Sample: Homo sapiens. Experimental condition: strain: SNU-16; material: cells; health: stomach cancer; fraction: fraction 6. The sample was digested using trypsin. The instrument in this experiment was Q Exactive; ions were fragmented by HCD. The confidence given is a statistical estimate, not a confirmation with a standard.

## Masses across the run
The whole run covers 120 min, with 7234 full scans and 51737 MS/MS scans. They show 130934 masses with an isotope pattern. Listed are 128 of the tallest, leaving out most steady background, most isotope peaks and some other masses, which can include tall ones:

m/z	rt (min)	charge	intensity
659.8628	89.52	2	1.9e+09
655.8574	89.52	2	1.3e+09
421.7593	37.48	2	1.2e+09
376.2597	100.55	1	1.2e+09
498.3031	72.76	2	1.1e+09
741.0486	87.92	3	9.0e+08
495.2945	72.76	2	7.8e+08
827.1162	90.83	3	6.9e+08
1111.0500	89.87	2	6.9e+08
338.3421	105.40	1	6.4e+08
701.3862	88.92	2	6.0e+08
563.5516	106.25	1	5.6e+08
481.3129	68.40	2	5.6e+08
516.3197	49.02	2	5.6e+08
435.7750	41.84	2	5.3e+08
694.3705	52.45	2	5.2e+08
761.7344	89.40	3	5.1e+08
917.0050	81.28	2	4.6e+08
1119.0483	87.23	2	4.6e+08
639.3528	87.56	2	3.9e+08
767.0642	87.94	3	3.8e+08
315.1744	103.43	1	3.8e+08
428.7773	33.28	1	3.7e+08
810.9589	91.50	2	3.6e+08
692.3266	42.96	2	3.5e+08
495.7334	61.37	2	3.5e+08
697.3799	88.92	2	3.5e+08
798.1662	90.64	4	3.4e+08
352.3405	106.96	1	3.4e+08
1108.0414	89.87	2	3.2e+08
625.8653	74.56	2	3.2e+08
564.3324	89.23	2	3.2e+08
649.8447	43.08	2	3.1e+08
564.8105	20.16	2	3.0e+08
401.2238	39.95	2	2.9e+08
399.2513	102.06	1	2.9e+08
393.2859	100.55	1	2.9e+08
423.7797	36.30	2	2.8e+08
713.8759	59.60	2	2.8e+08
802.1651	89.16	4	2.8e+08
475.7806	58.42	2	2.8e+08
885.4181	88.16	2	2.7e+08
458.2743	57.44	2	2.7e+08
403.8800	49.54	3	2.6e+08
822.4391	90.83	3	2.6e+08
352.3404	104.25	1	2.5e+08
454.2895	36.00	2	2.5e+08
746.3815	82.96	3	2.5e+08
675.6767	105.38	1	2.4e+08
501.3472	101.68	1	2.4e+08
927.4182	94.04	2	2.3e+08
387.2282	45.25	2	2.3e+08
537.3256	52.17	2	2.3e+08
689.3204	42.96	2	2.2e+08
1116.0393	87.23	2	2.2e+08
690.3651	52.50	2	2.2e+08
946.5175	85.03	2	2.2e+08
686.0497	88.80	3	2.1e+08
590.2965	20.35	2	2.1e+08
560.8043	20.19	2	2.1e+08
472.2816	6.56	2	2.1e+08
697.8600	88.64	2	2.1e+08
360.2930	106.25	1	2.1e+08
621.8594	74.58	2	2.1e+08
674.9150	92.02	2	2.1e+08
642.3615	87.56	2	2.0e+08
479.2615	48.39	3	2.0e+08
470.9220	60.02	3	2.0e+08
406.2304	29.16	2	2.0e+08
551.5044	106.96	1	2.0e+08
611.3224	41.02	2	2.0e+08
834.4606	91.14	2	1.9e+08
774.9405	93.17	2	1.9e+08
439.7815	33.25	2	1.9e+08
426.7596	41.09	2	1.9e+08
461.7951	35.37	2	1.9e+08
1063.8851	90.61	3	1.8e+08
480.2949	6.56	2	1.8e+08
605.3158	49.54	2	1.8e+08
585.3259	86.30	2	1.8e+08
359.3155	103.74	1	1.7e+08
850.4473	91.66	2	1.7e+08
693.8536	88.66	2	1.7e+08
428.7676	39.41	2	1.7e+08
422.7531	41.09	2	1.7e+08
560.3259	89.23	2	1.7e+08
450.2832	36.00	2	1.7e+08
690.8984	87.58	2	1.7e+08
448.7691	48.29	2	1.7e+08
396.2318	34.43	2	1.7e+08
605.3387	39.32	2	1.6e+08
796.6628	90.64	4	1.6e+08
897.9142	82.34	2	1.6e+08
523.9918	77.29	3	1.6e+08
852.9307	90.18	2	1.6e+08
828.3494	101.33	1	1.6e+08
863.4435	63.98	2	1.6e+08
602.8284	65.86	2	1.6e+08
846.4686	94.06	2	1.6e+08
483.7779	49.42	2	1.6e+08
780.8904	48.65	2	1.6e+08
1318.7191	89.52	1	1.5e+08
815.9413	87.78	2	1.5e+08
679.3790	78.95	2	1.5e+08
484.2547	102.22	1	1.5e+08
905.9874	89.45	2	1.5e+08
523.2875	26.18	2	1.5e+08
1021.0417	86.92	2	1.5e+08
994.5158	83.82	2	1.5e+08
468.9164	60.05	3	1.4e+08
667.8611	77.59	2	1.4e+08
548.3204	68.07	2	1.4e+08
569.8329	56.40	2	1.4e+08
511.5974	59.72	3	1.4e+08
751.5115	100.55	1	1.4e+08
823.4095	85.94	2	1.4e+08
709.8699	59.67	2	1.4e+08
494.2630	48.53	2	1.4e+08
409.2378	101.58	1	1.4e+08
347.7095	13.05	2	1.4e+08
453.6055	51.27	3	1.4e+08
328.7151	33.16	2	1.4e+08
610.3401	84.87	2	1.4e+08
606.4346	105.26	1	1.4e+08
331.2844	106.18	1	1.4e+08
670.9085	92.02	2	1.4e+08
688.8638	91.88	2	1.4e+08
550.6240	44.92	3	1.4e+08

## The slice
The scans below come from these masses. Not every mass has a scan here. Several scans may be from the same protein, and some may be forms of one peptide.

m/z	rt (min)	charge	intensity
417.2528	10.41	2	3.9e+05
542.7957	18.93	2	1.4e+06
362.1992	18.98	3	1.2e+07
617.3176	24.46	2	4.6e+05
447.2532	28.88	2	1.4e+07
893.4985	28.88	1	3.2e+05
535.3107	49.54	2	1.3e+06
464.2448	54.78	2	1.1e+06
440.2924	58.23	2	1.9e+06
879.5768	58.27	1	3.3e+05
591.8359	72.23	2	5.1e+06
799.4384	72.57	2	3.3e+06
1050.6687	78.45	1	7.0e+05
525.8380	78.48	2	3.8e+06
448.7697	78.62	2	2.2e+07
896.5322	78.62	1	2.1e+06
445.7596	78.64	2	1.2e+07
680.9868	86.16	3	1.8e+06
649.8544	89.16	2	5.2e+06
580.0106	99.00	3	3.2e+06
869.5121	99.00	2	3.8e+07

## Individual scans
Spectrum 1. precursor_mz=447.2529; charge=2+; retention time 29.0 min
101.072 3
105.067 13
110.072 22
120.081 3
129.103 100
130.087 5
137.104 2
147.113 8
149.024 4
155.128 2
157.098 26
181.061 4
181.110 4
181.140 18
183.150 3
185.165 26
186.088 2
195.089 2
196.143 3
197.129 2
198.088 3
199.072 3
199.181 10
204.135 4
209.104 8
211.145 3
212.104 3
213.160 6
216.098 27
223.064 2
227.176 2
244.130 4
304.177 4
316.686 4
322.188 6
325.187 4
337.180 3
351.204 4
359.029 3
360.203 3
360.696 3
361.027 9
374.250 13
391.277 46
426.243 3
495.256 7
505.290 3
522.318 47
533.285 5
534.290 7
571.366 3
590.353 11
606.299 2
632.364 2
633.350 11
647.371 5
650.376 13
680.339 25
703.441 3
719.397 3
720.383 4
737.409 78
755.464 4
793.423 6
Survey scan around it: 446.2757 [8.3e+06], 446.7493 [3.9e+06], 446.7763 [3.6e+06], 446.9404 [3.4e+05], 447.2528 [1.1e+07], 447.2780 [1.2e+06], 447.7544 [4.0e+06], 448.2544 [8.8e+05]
Interpretation: GVSQMPLR[+6.0201] [0.99]
Source protein: Bifunctional purine biosynthesis protein ATIC (ATIC, P31939)
What each peak is: 129.103 -> a_2, 737.409 -> y_6, 522.318 -> y_4, 391.277 -> y_3, 216.098 -> int SQ, 157.098 -> b_2, 181.140 -> y_1, 374.250 -> y_3-NH3, 650.376 -> y_5, 633.350 -> y_5-NH3, 720.383 -> y_6-NH3, 244.130 -> b_3, 505.290 -> y_4-NH3, 101.072 -> imm Q, 211.145 -> int PL, 719.397 -> y_6-H2O, 183.150 -> int PL-CO, 360.696 -> y_6-NH3 2+, 360.203 -> y_6-H2O 2+, 198.088 -> int SQ-H2O

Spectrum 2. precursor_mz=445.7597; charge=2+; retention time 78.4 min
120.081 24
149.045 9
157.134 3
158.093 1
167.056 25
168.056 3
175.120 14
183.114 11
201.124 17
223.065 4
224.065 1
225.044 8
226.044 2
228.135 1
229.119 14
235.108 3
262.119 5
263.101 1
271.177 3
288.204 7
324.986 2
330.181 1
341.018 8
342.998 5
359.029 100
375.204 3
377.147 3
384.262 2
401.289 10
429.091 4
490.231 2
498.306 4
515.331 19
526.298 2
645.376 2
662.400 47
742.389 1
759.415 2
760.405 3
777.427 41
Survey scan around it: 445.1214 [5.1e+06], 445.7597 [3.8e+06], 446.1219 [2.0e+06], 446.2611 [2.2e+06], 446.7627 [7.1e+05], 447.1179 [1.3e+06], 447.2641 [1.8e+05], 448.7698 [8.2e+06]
Interpretation: LDFNLIR [0.99]
Source protein: Bifunctional purine biosynthesis protein ATIC (ATIC, P31939)
What each peak is: 662.400 -> y_5, 777.427 -> y_6, 120.081 -> imm F, 515.331 -> y_4, 201.124 -> a_2, 229.119 -> b_2, 175.120 -> y_1, 401.289 -> y_3, 288.204 -> y_2, 262.119 -> int FN, 498.306 -> y_4-NH3, 271.177 -> y_2-NH3, 377.147 -> int DFN, 375.204 -> int FNL, 760.405 -> y_6-NH3, 759.415 -> y_6-H2O, 645.376 -> y_5-NH3, 490.231 -> b_4, 384.262 -> y_3-NH3, 228.135 -> int NL, 158.093 -> y_1-NH3

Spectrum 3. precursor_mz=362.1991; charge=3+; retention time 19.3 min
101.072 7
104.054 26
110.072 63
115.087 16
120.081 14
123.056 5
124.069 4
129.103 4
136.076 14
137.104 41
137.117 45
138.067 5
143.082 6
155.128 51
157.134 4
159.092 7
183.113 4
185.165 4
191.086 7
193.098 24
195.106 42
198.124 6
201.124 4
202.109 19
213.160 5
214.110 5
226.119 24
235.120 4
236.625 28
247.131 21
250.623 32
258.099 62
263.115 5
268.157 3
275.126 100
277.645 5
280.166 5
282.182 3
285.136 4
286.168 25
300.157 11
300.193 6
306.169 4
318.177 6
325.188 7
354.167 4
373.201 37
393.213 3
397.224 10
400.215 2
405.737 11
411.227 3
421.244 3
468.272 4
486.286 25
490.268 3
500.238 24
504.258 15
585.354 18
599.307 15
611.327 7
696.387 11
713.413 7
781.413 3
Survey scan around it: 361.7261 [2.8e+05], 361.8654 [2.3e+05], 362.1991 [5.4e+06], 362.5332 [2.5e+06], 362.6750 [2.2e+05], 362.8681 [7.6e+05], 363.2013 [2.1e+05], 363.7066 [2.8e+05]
Interpretation: HHPQVLSMK[+8.0142] [0.99]
Source protein: Bifunctional purine biosynthesis protein ATIC (ATIC, P31939)
What each peak is: 275.126 -> b_2, 110.072 -> imm H, 155.128 -> y_1, 137.117 -> y_1-H2O, 373.201 -> y_3, 250.623 -> b_4 2+, 104.054 -> imm M, 486.286 -> y_4, 286.168 -> y_2, 500.238 -> b_4, 226.119 -> int PQ, 247.131 -> a_2, 585.354 -> y_5, 599.307 -> b_5, 405.737 -> y_7 2+, 696.387 -> y_6-NH3, 300.157 -> b_5 2+, 397.224 -> y_7-NH3 2+, 713.413 -> y_6, 325.188 -> int PQV, 101.072 -> imm Q, 300.193 -> int VLS, 198.124 -> int PQ-CO, 213.160 -> int VL, 138.067 -> b_2 2+, 468.272 -> y_4-H2O, 185.165 -> int VL-CO, 201.124 -> int LS, 183.113 -> int LS-H2O, 354.167 -> b_3-H2O, 235.120 -> int HP, 268.157 -> y_2-H2O, 781.413 -> b_7-H2O, 282.182 -> int VLS-H2O, 400.215 -> b_7 2+

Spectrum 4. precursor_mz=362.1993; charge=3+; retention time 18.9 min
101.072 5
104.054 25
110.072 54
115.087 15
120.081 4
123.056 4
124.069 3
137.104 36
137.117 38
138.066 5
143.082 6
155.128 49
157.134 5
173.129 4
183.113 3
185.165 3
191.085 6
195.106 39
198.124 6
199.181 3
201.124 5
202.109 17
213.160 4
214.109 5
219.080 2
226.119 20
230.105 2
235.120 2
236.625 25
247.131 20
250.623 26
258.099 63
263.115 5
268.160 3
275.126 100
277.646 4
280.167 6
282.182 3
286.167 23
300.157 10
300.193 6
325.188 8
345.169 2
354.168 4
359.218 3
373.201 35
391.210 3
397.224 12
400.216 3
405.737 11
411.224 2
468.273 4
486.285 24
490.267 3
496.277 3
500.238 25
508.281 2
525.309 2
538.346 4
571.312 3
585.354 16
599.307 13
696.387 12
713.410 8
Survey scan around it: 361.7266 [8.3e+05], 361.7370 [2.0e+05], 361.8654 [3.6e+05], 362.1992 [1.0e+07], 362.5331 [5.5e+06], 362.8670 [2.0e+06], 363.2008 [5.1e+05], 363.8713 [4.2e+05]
The same precursor as scan 3 and at about the same time. Recurring here: scan 3's b_7 2+, y_1, y_2, y_3, y_4, y_5, y_6 and y_7 2+.
Interpretation: HHPQVLSMK[+8.0142] [0.99]
Source protein: Bifunctional purine biosynthesis protein ATIC (ATIC, P31939)
What each peak is: 275.126 -> b_2, 110.072 -> imm H, 155.128 -> y_1, 137.117 -> y_1-H2O, 373.201 -> y_3, 250.623 -> b_4 2+, 104.054 -> imm M, 500.238 -> b_4, 486.285 -> y_4, 286.167 -> y_2, 226.119 -> int PQ, 247.131 -> a_2, 585.354 -> y_5, 599.307 -> b_5, 696.387 -> y_6-NH3, 397.224 -> y_7-NH3 2+, 405.737 -> y_7 2+, 300.157 -> b_5 2+, 713.410 -> y_6, 325.188 -> int PQV, 198.124 -> int PQ-CO, 191.085 -> int SM-CO, 300.193 -> int VLS, 101.072 -> imm Q, 138.066 -> b_2 2+, 201.124 -> int LS, 173.129 -> int LS-CO, 354.168 -> b_3-H2O, 468.273 -> y_4-H2O, 213.160 -> int VL, 282.182 -> int VLS-H2O, 185.165 -> int VL-CO, 391.210 -> b_7-H2O 2+, 571.312 -> a_5, 183.113 -> int LS-H2O, 268.160 -> y_2-H2O, 400.216 -> b_7 2+, 235.120 -> int HP, 219.080 -> int SM

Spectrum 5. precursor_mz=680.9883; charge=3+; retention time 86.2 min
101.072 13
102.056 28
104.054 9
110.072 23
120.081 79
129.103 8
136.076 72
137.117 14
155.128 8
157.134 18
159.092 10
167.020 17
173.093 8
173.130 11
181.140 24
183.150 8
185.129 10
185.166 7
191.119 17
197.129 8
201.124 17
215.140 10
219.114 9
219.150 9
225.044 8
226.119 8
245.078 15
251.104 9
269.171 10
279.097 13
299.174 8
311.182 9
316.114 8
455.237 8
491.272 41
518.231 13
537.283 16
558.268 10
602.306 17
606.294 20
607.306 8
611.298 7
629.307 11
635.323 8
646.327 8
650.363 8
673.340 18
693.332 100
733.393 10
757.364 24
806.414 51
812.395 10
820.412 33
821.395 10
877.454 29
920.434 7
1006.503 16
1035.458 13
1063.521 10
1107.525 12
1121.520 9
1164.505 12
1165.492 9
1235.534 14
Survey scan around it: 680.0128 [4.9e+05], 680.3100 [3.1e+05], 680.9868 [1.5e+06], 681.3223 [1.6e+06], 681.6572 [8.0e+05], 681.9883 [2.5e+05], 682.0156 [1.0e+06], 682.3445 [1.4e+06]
Interpretation: AFTHTAQYDEAISDYFR[+6.0201] [0.99]
Source protein: Bifunctional purine biosynthesis protein ATIC (ATIC, P31939)
What each peak is: 693.332 -> y_5, 120.081 -> imm F, 136.076 -> imm Y, 806.414 -> y_6, 491.272 -> y_3, 877.454 -> y_7, 102.056 -> imm E, 757.364 -> b_7, 181.140 -> y_1, 110.072 -> imm H, 606.294 -> y_4, 157.134 -> int AI-CO, 201.124 -> int IS, 191.119 -> a_2, 1006.503 -> y_8, 245.078 -> int DE, 1235.534 -> b_11, 279.097 -> int YD, 101.072 -> imm Q, 1035.458 -> b_9, 518.231 -> b_9 2+, 1164.505 -> b_10, 173.130 -> int IS-CO, 629.307 -> b_6, 558.268 -> b_5, 185.129 -> int AI, 311.182 -> y_2-NH3, 1121.520 -> y_9, 219.114 -> b_2, 251.104 -> int YD-CO, 316.114 -> int DEA, 173.093 -> int TA, 611.298 -> b_6-H2O, 920.434 -> b_8

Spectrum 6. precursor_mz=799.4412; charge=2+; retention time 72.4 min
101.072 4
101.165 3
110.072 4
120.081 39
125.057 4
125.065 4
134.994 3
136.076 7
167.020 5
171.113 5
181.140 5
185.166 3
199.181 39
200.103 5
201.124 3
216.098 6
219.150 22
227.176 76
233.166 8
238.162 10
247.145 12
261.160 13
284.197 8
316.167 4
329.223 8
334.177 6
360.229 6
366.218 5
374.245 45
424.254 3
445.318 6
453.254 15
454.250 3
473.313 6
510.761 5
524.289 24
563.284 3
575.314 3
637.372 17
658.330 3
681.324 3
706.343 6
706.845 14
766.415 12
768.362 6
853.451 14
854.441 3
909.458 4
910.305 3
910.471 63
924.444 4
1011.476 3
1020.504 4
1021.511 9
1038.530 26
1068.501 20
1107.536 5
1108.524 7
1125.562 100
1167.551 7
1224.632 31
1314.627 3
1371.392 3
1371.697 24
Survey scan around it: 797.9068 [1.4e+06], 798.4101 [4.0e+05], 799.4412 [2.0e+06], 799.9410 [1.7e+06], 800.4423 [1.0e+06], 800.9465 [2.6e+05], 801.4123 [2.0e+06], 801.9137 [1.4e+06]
Interpretation: ILFVSQGSEIASQGR[+6.0201] [0.99]
Source protein: Ufm1-specific protease 2 (UFSP2, Q9NUQ7)
What each peak is: 1125.562 -> y_11, 227.176 -> b_2, 910.471 -> y_9, 374.245 -> b_3, 120.081 -> imm F, 199.181 -> a_2, 1224.632 -> y_12, 1038.530 -> y_10, 1371.697 -> y_13, 524.289 -> y_5, 219.150 -> int FV-CO, 637.372 -> y_6, 453.254 -> y_4, 853.451 -> y_8, 261.160 -> int LF, 247.145 -> int FV, 766.415 -> y_7, 238.162 -> y_2, 1021.511 -> y_10-NH3, 233.166 -> int LF-CO, 216.098 -> int SQ, 473.313 -> b_4, 334.177 -> int FVS, 445.318 -> a_4, 360.229 -> int LFV, 181.140 -> y_1, 510.761 -> y_10-H2O 2+, 366.218 -> y_3, 101.072 -> imm Q, 316.167 -> int FVS-H2O, 563.284 -> y_11 2+

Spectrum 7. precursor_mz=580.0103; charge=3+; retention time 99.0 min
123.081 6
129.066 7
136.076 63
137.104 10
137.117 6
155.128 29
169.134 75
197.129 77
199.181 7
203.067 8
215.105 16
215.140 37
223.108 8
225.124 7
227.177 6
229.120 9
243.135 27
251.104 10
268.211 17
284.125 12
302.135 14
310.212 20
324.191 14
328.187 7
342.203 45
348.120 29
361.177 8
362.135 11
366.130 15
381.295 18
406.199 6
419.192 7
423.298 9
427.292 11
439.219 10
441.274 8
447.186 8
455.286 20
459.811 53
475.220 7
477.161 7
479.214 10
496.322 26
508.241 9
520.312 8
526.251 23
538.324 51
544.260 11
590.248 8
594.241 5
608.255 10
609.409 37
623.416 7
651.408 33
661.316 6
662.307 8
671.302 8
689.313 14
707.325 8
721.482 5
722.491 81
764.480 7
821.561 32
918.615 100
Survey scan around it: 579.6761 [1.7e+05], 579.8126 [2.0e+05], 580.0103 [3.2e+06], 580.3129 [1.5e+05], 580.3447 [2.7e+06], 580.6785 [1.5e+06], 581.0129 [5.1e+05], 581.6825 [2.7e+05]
Interpretation: EIVDSYLPVILDIIK[+8.0142] [0.99]
Source protein: Prosaposin (PSAP, P07602)
What each peak is: 918.615 -> y_8, 722.491 -> y_6, 197.129 -> int PV, 169.134 -> int PV-CO, 136.076 -> imm Y, 459.811 -> y_8 2+, 538.324 -> int PVILD, 342.203 -> b_3, 609.409 -> y_5, 215.140 -> a_2, 651.408 -> int PVILDI, 821.561 -> y_7, 348.120 -> int DSY-H2O, 155.128 -> y_1, 243.135 -> b_2, 496.322 -> y_4, 526.251 -> b_5-H2O, 455.286 -> int ILDI, 310.212 -> int LPV, 381.295 -> y_3, 268.211 -> y_2, 215.105 -> int VD, 366.130 -> int DSY, 324.191 -> b_3-H2O, 302.135 -> int VDS, 689.313 -> b_6-H2O, 284.125 -> int VDS-H2O, 544.260 -> b_5, 251.104 -> int SY, 439.219 -> b_4-H2O, 479.214 -> int DSYL, 229.120 -> int LD, 423.298 -> int LPVI, 707.325 -> b_6, 441.274 -> int VILD, 223.108 -> int SY-CO, 203.067 -> int DS, 328.187 -> int IVD, 199.181 -> int IL-CO, 225.124 -> b_2-H2O, 227.177 -> int IL, 137.117 -> y_1-H2O

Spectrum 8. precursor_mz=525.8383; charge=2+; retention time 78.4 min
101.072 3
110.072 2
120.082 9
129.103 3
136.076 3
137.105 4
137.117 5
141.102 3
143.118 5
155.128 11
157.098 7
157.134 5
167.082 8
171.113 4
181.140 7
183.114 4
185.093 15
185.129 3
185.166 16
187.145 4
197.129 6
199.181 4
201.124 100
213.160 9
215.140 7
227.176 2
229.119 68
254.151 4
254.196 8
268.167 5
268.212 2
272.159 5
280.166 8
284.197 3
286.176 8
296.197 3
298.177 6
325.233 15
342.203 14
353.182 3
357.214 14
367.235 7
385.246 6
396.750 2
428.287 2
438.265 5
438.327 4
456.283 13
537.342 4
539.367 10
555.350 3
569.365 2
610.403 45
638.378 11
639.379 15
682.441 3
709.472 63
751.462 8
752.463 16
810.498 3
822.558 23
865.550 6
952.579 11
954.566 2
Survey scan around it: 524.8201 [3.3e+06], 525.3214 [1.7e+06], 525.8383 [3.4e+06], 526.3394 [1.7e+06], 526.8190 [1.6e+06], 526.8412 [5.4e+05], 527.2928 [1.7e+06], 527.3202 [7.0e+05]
Interpretation: DLIVATIAVK[+8.0142] [0.99]
Source protein: Bifunctional purine biosynthesis protein ATIC (ATIC, P31939)
What each peak is: 201.124 -> a_2, 229.119 -> b_2, 709.472 -> y_7, 610.403 -> y_6, 822.558 -> y_8, 185.166 -> int IV-CO, 325.233 -> y_3, 357.214 -> int ATIA, 342.203 -> b_3, 155.128 -> y_1, 539.367 -> y_5, 213.160 -> int IV, 254.196 -> y_2, 286.176 -> int ATI, 215.140 -> int TI, 385.246 -> int IVAT, 197.129 -> int TI-H2O, 268.167 -> int ATI-H2O, 157.134 -> int IA-CO, 143.118 -> int VA-CO, 137.117 -> y_1-H2O, 272.159 -> int VAT, 171.113 -> int VA, 254.151 -> int VAT-H2O, 187.145 -> int TI-CO, 199.181 -> int LI-CO, 284.197 -> int IVA, 185.129 -> int IA, 227.176 -> int LI

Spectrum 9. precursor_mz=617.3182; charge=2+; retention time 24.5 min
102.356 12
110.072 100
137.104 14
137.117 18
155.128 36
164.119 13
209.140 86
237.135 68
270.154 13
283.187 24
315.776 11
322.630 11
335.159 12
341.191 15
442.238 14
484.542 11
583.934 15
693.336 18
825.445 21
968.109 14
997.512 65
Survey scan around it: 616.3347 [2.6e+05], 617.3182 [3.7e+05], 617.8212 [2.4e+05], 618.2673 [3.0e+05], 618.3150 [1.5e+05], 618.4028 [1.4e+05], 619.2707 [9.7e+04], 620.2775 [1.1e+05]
Interpretation: HVGDLGNVTADK[+8.0142] [0.90]
Source protein: Superoxide dismutase [Cu-Zn] (SOD1, P00441)
What each peak is: 110.072 -> imm H, 209.140 -> a_2, 237.135 -> b_2, 997.512 -> y_10, 155.128 -> y_1, 825.445 -> y_8, 137.117 -> y_1-H2O, 693.336 -> b_7, 341.191 -> y_3, 442.238 -> y_4, 270.154 -> y_2

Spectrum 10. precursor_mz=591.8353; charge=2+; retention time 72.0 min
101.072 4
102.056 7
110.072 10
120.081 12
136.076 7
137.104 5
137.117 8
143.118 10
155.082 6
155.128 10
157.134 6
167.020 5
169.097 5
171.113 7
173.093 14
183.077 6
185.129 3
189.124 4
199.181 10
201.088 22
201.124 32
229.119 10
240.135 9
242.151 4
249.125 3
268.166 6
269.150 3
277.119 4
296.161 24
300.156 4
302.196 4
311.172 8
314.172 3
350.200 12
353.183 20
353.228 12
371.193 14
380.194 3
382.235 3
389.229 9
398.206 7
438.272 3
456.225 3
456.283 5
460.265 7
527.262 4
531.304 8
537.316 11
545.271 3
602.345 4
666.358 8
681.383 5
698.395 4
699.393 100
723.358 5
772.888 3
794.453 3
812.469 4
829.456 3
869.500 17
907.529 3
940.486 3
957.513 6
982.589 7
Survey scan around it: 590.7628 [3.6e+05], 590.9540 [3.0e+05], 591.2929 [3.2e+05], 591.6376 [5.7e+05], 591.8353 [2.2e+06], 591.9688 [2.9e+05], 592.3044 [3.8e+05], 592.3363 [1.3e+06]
Interpretation: EALGIPAAASFK[+8.0142] [0.99]
Source protein: Bifunctional purine biosynthesis protein ATIC (ATIC, P31939)
What each peak is: 699.393 -> y_7, 296.161 -> b_3-H2O, 201.088 -> b_2, 353.183 -> b_4-H2O, 869.500 -> y_9, 371.193 -> b_4, 173.093 -> a_2, 120.081 -> imm F, 350.200 -> y_7 2+, 143.118 -> int LG-CO, 155.128 -> y_1, 389.229 -> y_3, 240.135 -> int PAA, 531.304 -> y_5, 137.117 -> y_1-H2O, 311.172 -> int PAAA, 171.113 -> int LG, 460.265 -> y_4, 398.206 -> int PAAAS, 102.056 -> a_1, 982.589 -> y_10, 183.077 -> b_2-H2O, 268.166 -> int GIP, 157.134 -> int AL-CO, 169.097 -> int PA, 681.383 -> y_7-H2O, 242.151 -> int ALG, 602.345 -> y_6, 302.196 -> y_2, 314.172 -> b_3, 185.129 -> int AL, 545.271 -> int PAAASF

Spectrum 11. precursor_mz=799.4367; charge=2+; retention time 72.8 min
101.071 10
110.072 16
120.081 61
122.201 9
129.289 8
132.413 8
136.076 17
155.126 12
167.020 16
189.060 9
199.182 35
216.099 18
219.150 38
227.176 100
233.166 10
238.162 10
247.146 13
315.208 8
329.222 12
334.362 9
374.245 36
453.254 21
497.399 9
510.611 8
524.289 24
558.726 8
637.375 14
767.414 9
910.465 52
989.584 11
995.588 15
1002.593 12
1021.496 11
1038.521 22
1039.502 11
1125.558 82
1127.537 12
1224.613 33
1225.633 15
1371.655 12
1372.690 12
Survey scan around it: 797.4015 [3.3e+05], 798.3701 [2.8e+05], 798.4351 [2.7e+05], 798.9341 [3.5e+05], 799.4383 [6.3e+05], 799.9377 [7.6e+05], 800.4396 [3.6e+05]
Same precursor as scan 6 and at about the same time. Recurring here: scan 6's y_2, y_4, y_5, y_6, y_9, y_10, y_11 and y_12.
Interpretation: ILFVSQGSEIASQGR[+6.0201] [0.99]
Source protein: Ufm1-specific protease 2 (UFSP2, Q9NUQ7)
What each peak is: 227.176 -> b_2, 1125.558 -> y_11, 120.081 -> imm F, 910.465 -> y_9, 219.150 -> int FV-CO, 374.245 -> b_3, 199.182 -> a_2, 1224.613 -> y_12, 524.289 -> y_5, 1038.521 -> y_10, 453.254 -> y_4, 216.099 -> int SQ, 637.375 -> y_6, 247.146 -> int FV, 1021.496 -> y_10-NH3, 238.162 -> y_2, 101.071 -> imm Q

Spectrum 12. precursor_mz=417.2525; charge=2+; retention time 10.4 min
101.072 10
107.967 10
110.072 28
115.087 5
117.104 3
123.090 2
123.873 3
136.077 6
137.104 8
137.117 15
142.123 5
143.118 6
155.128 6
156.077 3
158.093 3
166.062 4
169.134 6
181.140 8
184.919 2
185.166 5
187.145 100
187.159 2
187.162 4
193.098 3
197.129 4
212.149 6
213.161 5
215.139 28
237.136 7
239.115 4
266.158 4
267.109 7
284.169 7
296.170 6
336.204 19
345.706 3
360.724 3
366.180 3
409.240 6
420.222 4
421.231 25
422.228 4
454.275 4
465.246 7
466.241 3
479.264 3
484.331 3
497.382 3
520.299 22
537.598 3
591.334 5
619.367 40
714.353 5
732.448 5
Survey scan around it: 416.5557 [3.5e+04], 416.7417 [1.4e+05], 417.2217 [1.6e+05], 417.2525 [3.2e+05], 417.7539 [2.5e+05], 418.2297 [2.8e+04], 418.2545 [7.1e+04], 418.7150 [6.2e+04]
Interpretation: TLVVHEK[+8.0142] [0.99]
Source protein: Superoxide dismutase [Cu-Zn] (SOD1, P00441)
What each peak is: 187.145 -> a_2, 619.367 -> y_5, 110.072 -> imm H, 215.139 -> b_2, 421.231 -> y_3, 520.299 -> y_4, 336.204 -> int VVH, 137.117 -> y_1-H2O, 284.169 -> y_2, 465.246 -> int VVHE, 267.109 -> int HE, 237.136 -> int VH, 155.128 -> y_1, 732.448 -> y_6, 185.166 -> int LV-CO, 213.161 -> int LV, 197.129 -> b_2-H2O, 266.158 -> y_2-H2O, 239.115 -> int HE-CO, 366.180 -> int VHE

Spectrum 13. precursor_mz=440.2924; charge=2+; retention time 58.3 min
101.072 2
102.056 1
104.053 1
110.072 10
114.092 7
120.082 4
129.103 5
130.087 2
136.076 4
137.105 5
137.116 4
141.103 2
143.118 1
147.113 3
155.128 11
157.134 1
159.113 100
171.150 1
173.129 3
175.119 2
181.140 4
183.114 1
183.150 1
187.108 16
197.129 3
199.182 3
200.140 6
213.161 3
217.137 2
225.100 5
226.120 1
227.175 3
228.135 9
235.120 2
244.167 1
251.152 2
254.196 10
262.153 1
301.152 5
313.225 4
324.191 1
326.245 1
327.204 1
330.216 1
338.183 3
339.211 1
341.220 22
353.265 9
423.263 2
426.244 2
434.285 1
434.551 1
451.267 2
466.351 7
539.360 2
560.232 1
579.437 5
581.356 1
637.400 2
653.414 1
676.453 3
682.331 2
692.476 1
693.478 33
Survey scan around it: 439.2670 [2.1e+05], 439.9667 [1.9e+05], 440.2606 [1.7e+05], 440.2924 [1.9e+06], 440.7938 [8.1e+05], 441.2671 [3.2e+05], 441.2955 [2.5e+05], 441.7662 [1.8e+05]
Interpretation: SVNLLVVK[+8.0142] [0.99]
Source protein: Cytoskeleton-associated protein 5 (CKAP5, Q14008)
What each peak is: 159.113 -> a_2, 693.478 -> y_6, 341.220 -> int NLL, 187.108 -> b_2, 155.128 -> y_1, 254.196 -> y_2, 228.135 -> int NL, 353.265 -> y_3, 466.351 -> y_4, 200.140 -> int NL-CO, 579.437 -> y_5, 301.152 -> b_3, 137.116 -> y_1-H2O, 676.453 -> y_6-NH3, 213.161 -> int LV, 227.175 -> int LL, 199.182 -> int LL-CO, 327.204 -> int VNL, 326.245 -> int LLV

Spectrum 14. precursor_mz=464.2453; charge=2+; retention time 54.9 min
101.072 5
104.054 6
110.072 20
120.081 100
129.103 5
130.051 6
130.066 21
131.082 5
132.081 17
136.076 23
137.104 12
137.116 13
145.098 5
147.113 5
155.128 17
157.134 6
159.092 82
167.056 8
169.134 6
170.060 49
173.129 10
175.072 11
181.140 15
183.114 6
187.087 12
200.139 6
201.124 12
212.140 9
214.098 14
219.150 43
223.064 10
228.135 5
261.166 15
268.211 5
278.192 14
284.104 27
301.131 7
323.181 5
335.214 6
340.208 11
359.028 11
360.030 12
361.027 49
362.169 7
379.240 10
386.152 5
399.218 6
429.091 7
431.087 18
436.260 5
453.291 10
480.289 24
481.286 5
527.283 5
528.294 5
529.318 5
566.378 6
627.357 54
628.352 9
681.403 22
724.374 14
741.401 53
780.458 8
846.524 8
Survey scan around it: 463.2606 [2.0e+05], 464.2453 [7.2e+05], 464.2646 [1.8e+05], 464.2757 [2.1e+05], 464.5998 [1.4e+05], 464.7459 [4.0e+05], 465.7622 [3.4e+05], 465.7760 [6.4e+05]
Interpretation: WNFTTPR[+6.0201] [0.99]
Source protein: Cytoskeleton-associated protein 5 (CKAP5, Q14008)
What each peak is: 120.081 -> imm F, 159.092 -> imm W, 627.357 -> y_5, 741.401 -> y_6, 284.104 -> b_2-NH3, 480.289 -> y_4, 261.166 -> y_2-NH3, 181.140 -> y_1, 278.192 -> y_2, 724.374 -> y_6-NH3, 379.240 -> y_3, 301.131 -> b_2

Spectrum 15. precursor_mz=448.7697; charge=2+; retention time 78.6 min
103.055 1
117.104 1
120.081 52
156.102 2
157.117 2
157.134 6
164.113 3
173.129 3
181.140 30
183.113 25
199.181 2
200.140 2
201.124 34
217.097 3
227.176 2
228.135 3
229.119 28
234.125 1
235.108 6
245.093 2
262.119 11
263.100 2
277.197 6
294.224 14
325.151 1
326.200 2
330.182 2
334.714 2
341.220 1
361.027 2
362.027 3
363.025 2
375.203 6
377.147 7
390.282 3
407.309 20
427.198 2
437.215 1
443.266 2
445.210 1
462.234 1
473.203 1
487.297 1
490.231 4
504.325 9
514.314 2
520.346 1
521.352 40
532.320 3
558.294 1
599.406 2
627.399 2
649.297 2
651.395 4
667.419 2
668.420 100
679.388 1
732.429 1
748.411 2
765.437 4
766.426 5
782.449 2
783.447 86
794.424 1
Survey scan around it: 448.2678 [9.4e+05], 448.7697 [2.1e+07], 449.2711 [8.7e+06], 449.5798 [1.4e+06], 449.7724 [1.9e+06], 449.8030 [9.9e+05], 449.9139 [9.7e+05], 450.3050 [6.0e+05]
Relative to scan 2, the neutral mass is about 6.02 Da heavier. Shared peaks include scan 2's b_2 and b_4. Shifted by that mass: scan 2's y_1 to 181.140, y_2 to 294.224, y_3 to 407.309, y_4 to 521.352, y_5 to 668.420.
Interpretation: LDFNLIR[+6.0201] [0.99]
Source protein: Bifunctional purine biosynthesis protein ATIC (ATIC, P31939)
What each peak is: 668.420 -> y_5, 783.447 -> y_6, 120.081 -> imm F, 521.352 -> y_4, 201.124 -> a_2, 181.140 -> y_1, 229.119 -> b_2, 407.309 -> y_3, 294.224 -> y_2, 262.119 -> int FN, 504.325 -> y_4-NH3, 377.147 -> int DFN, 375.203 -> int FNL, 277.197 -> y_2-NH3, 766.426 -> y_6-NH3, 651.395 -> y_5-NH3, 765.437 -> y_6-H2O, 490.231 -> b_4, 390.282 -> y_3-NH3, 164.113 -> y_1-NH3, 228.135 -> int NL, 199.181 -> int LI-CO, 326.200 -> y_5-NH3 2+, 200.140 -> int NL-CO, 227.176 -> int LI, 334.714 -> y_5 2+, 341.220 -> int NLI, 462.234 -> a_4, 473.203 -> b_4-NH3, 234.125 -> int FN-CO

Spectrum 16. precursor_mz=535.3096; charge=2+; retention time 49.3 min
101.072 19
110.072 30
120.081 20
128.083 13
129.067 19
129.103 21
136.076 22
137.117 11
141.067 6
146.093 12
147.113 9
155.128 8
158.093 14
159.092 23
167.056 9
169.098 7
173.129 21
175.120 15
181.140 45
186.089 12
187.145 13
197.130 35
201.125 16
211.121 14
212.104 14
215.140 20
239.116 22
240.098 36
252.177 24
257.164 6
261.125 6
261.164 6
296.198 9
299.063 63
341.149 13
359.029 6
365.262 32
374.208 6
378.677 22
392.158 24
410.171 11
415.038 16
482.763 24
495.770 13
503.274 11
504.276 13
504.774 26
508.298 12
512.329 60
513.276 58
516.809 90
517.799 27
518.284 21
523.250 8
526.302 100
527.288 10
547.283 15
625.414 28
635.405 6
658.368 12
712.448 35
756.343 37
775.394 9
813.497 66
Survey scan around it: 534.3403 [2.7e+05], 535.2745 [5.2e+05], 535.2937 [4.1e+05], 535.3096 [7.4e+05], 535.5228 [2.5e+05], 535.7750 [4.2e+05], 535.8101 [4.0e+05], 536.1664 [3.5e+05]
Interpretation: QQTSLFIAR[+6.0201] [0.99]
Source protein: Cytoskeleton-associated protein 5 (CKAP5, Q14008)
What each peak is: 526.302 -> parent-H2O 2+, 813.497 -> y_7, 512.329 -> y_4, 181.140 -> y_1, 240.098 -> b_2-NH3, 712.448 -> y_6, 365.262 -> y_3, 625.414 -> y_5, 252.177 -> y_2, 239.116 -> b_2-H2O, 120.081 -> imm F, 101.072 -> a_1, 341.149 -> b_3-NH3

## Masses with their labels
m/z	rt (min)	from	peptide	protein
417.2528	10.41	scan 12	TLVVHEK[+8.0142]	SOD1
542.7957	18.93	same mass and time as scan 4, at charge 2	HHPQVLSMK[+8.0142]	ATIC
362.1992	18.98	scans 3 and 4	HHPQVLSMK[+8.0142]	ATIC
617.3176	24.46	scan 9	HVGDLGNVTADK[+8.0142]	SOD1
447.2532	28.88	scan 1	GVSQMPLR[+6.0201]	ATIC
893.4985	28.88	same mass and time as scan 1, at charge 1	GVSQMPLR[+6.0201]	ATIC
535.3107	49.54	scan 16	QQTSLFIAR[+6.0201]	CKAP5
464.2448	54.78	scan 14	WNFTTPR[+6.0201]	CKAP5
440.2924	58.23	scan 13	SVNLLVVK[+8.0142]	CKAP5
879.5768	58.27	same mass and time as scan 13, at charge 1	SVNLLVVK[+8.0142]	CKAP5
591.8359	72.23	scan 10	EALGIPAAASFK[+8.0142]	ATIC
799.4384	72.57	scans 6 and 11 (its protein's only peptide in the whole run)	ILFVSQGSEIASQGR[+6.0201]	UFSP2 (rests on one peptide)
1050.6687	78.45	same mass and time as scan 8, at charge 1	DLIVATIAVK[+8.0142]	ATIC
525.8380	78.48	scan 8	DLIVATIAVK[+8.0142]	ATIC
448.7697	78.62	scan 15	LDFNLIR[+6.0201]	ATIC
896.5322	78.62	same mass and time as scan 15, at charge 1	LDFNLIR[+6.0201]	ATIC
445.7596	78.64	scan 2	LDFNLIR	ATIC
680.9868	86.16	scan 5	AFTHTAQYDEAISDYFR[+6.0201]	ATIC
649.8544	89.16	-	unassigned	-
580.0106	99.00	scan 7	EIVDSYLPVILDIIK[+8.0142]	PSAP
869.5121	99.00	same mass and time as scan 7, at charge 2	EIVDSYLPVILDIIK[+8.0142]	PSAP

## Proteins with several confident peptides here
- Scans 1, 2, 3, 4, 5, 8, 10 and 15: 6 peptides of Bifunctional purine biosynthesis protein ATIC (ATIC, P31939). These scans cover residues 91-97, 178-194, 200-207, 255-266, 417-426 and 469-477 of its 592 residues.
- Scans 9 and 12: 2 peptides of Superoxide dismutase [Cu-Zn] (SOD1, P00441). These scans cover residues 81-92 and 117-123 of its 154 residues.
- Scans 13, 14 and 16: 3 peptides of Cytoskeleton-associated protein 5 (CKAP5, Q14008). These scans cover residues 414-422, 1183-1189 and 1667-1674 of its 2032 residues.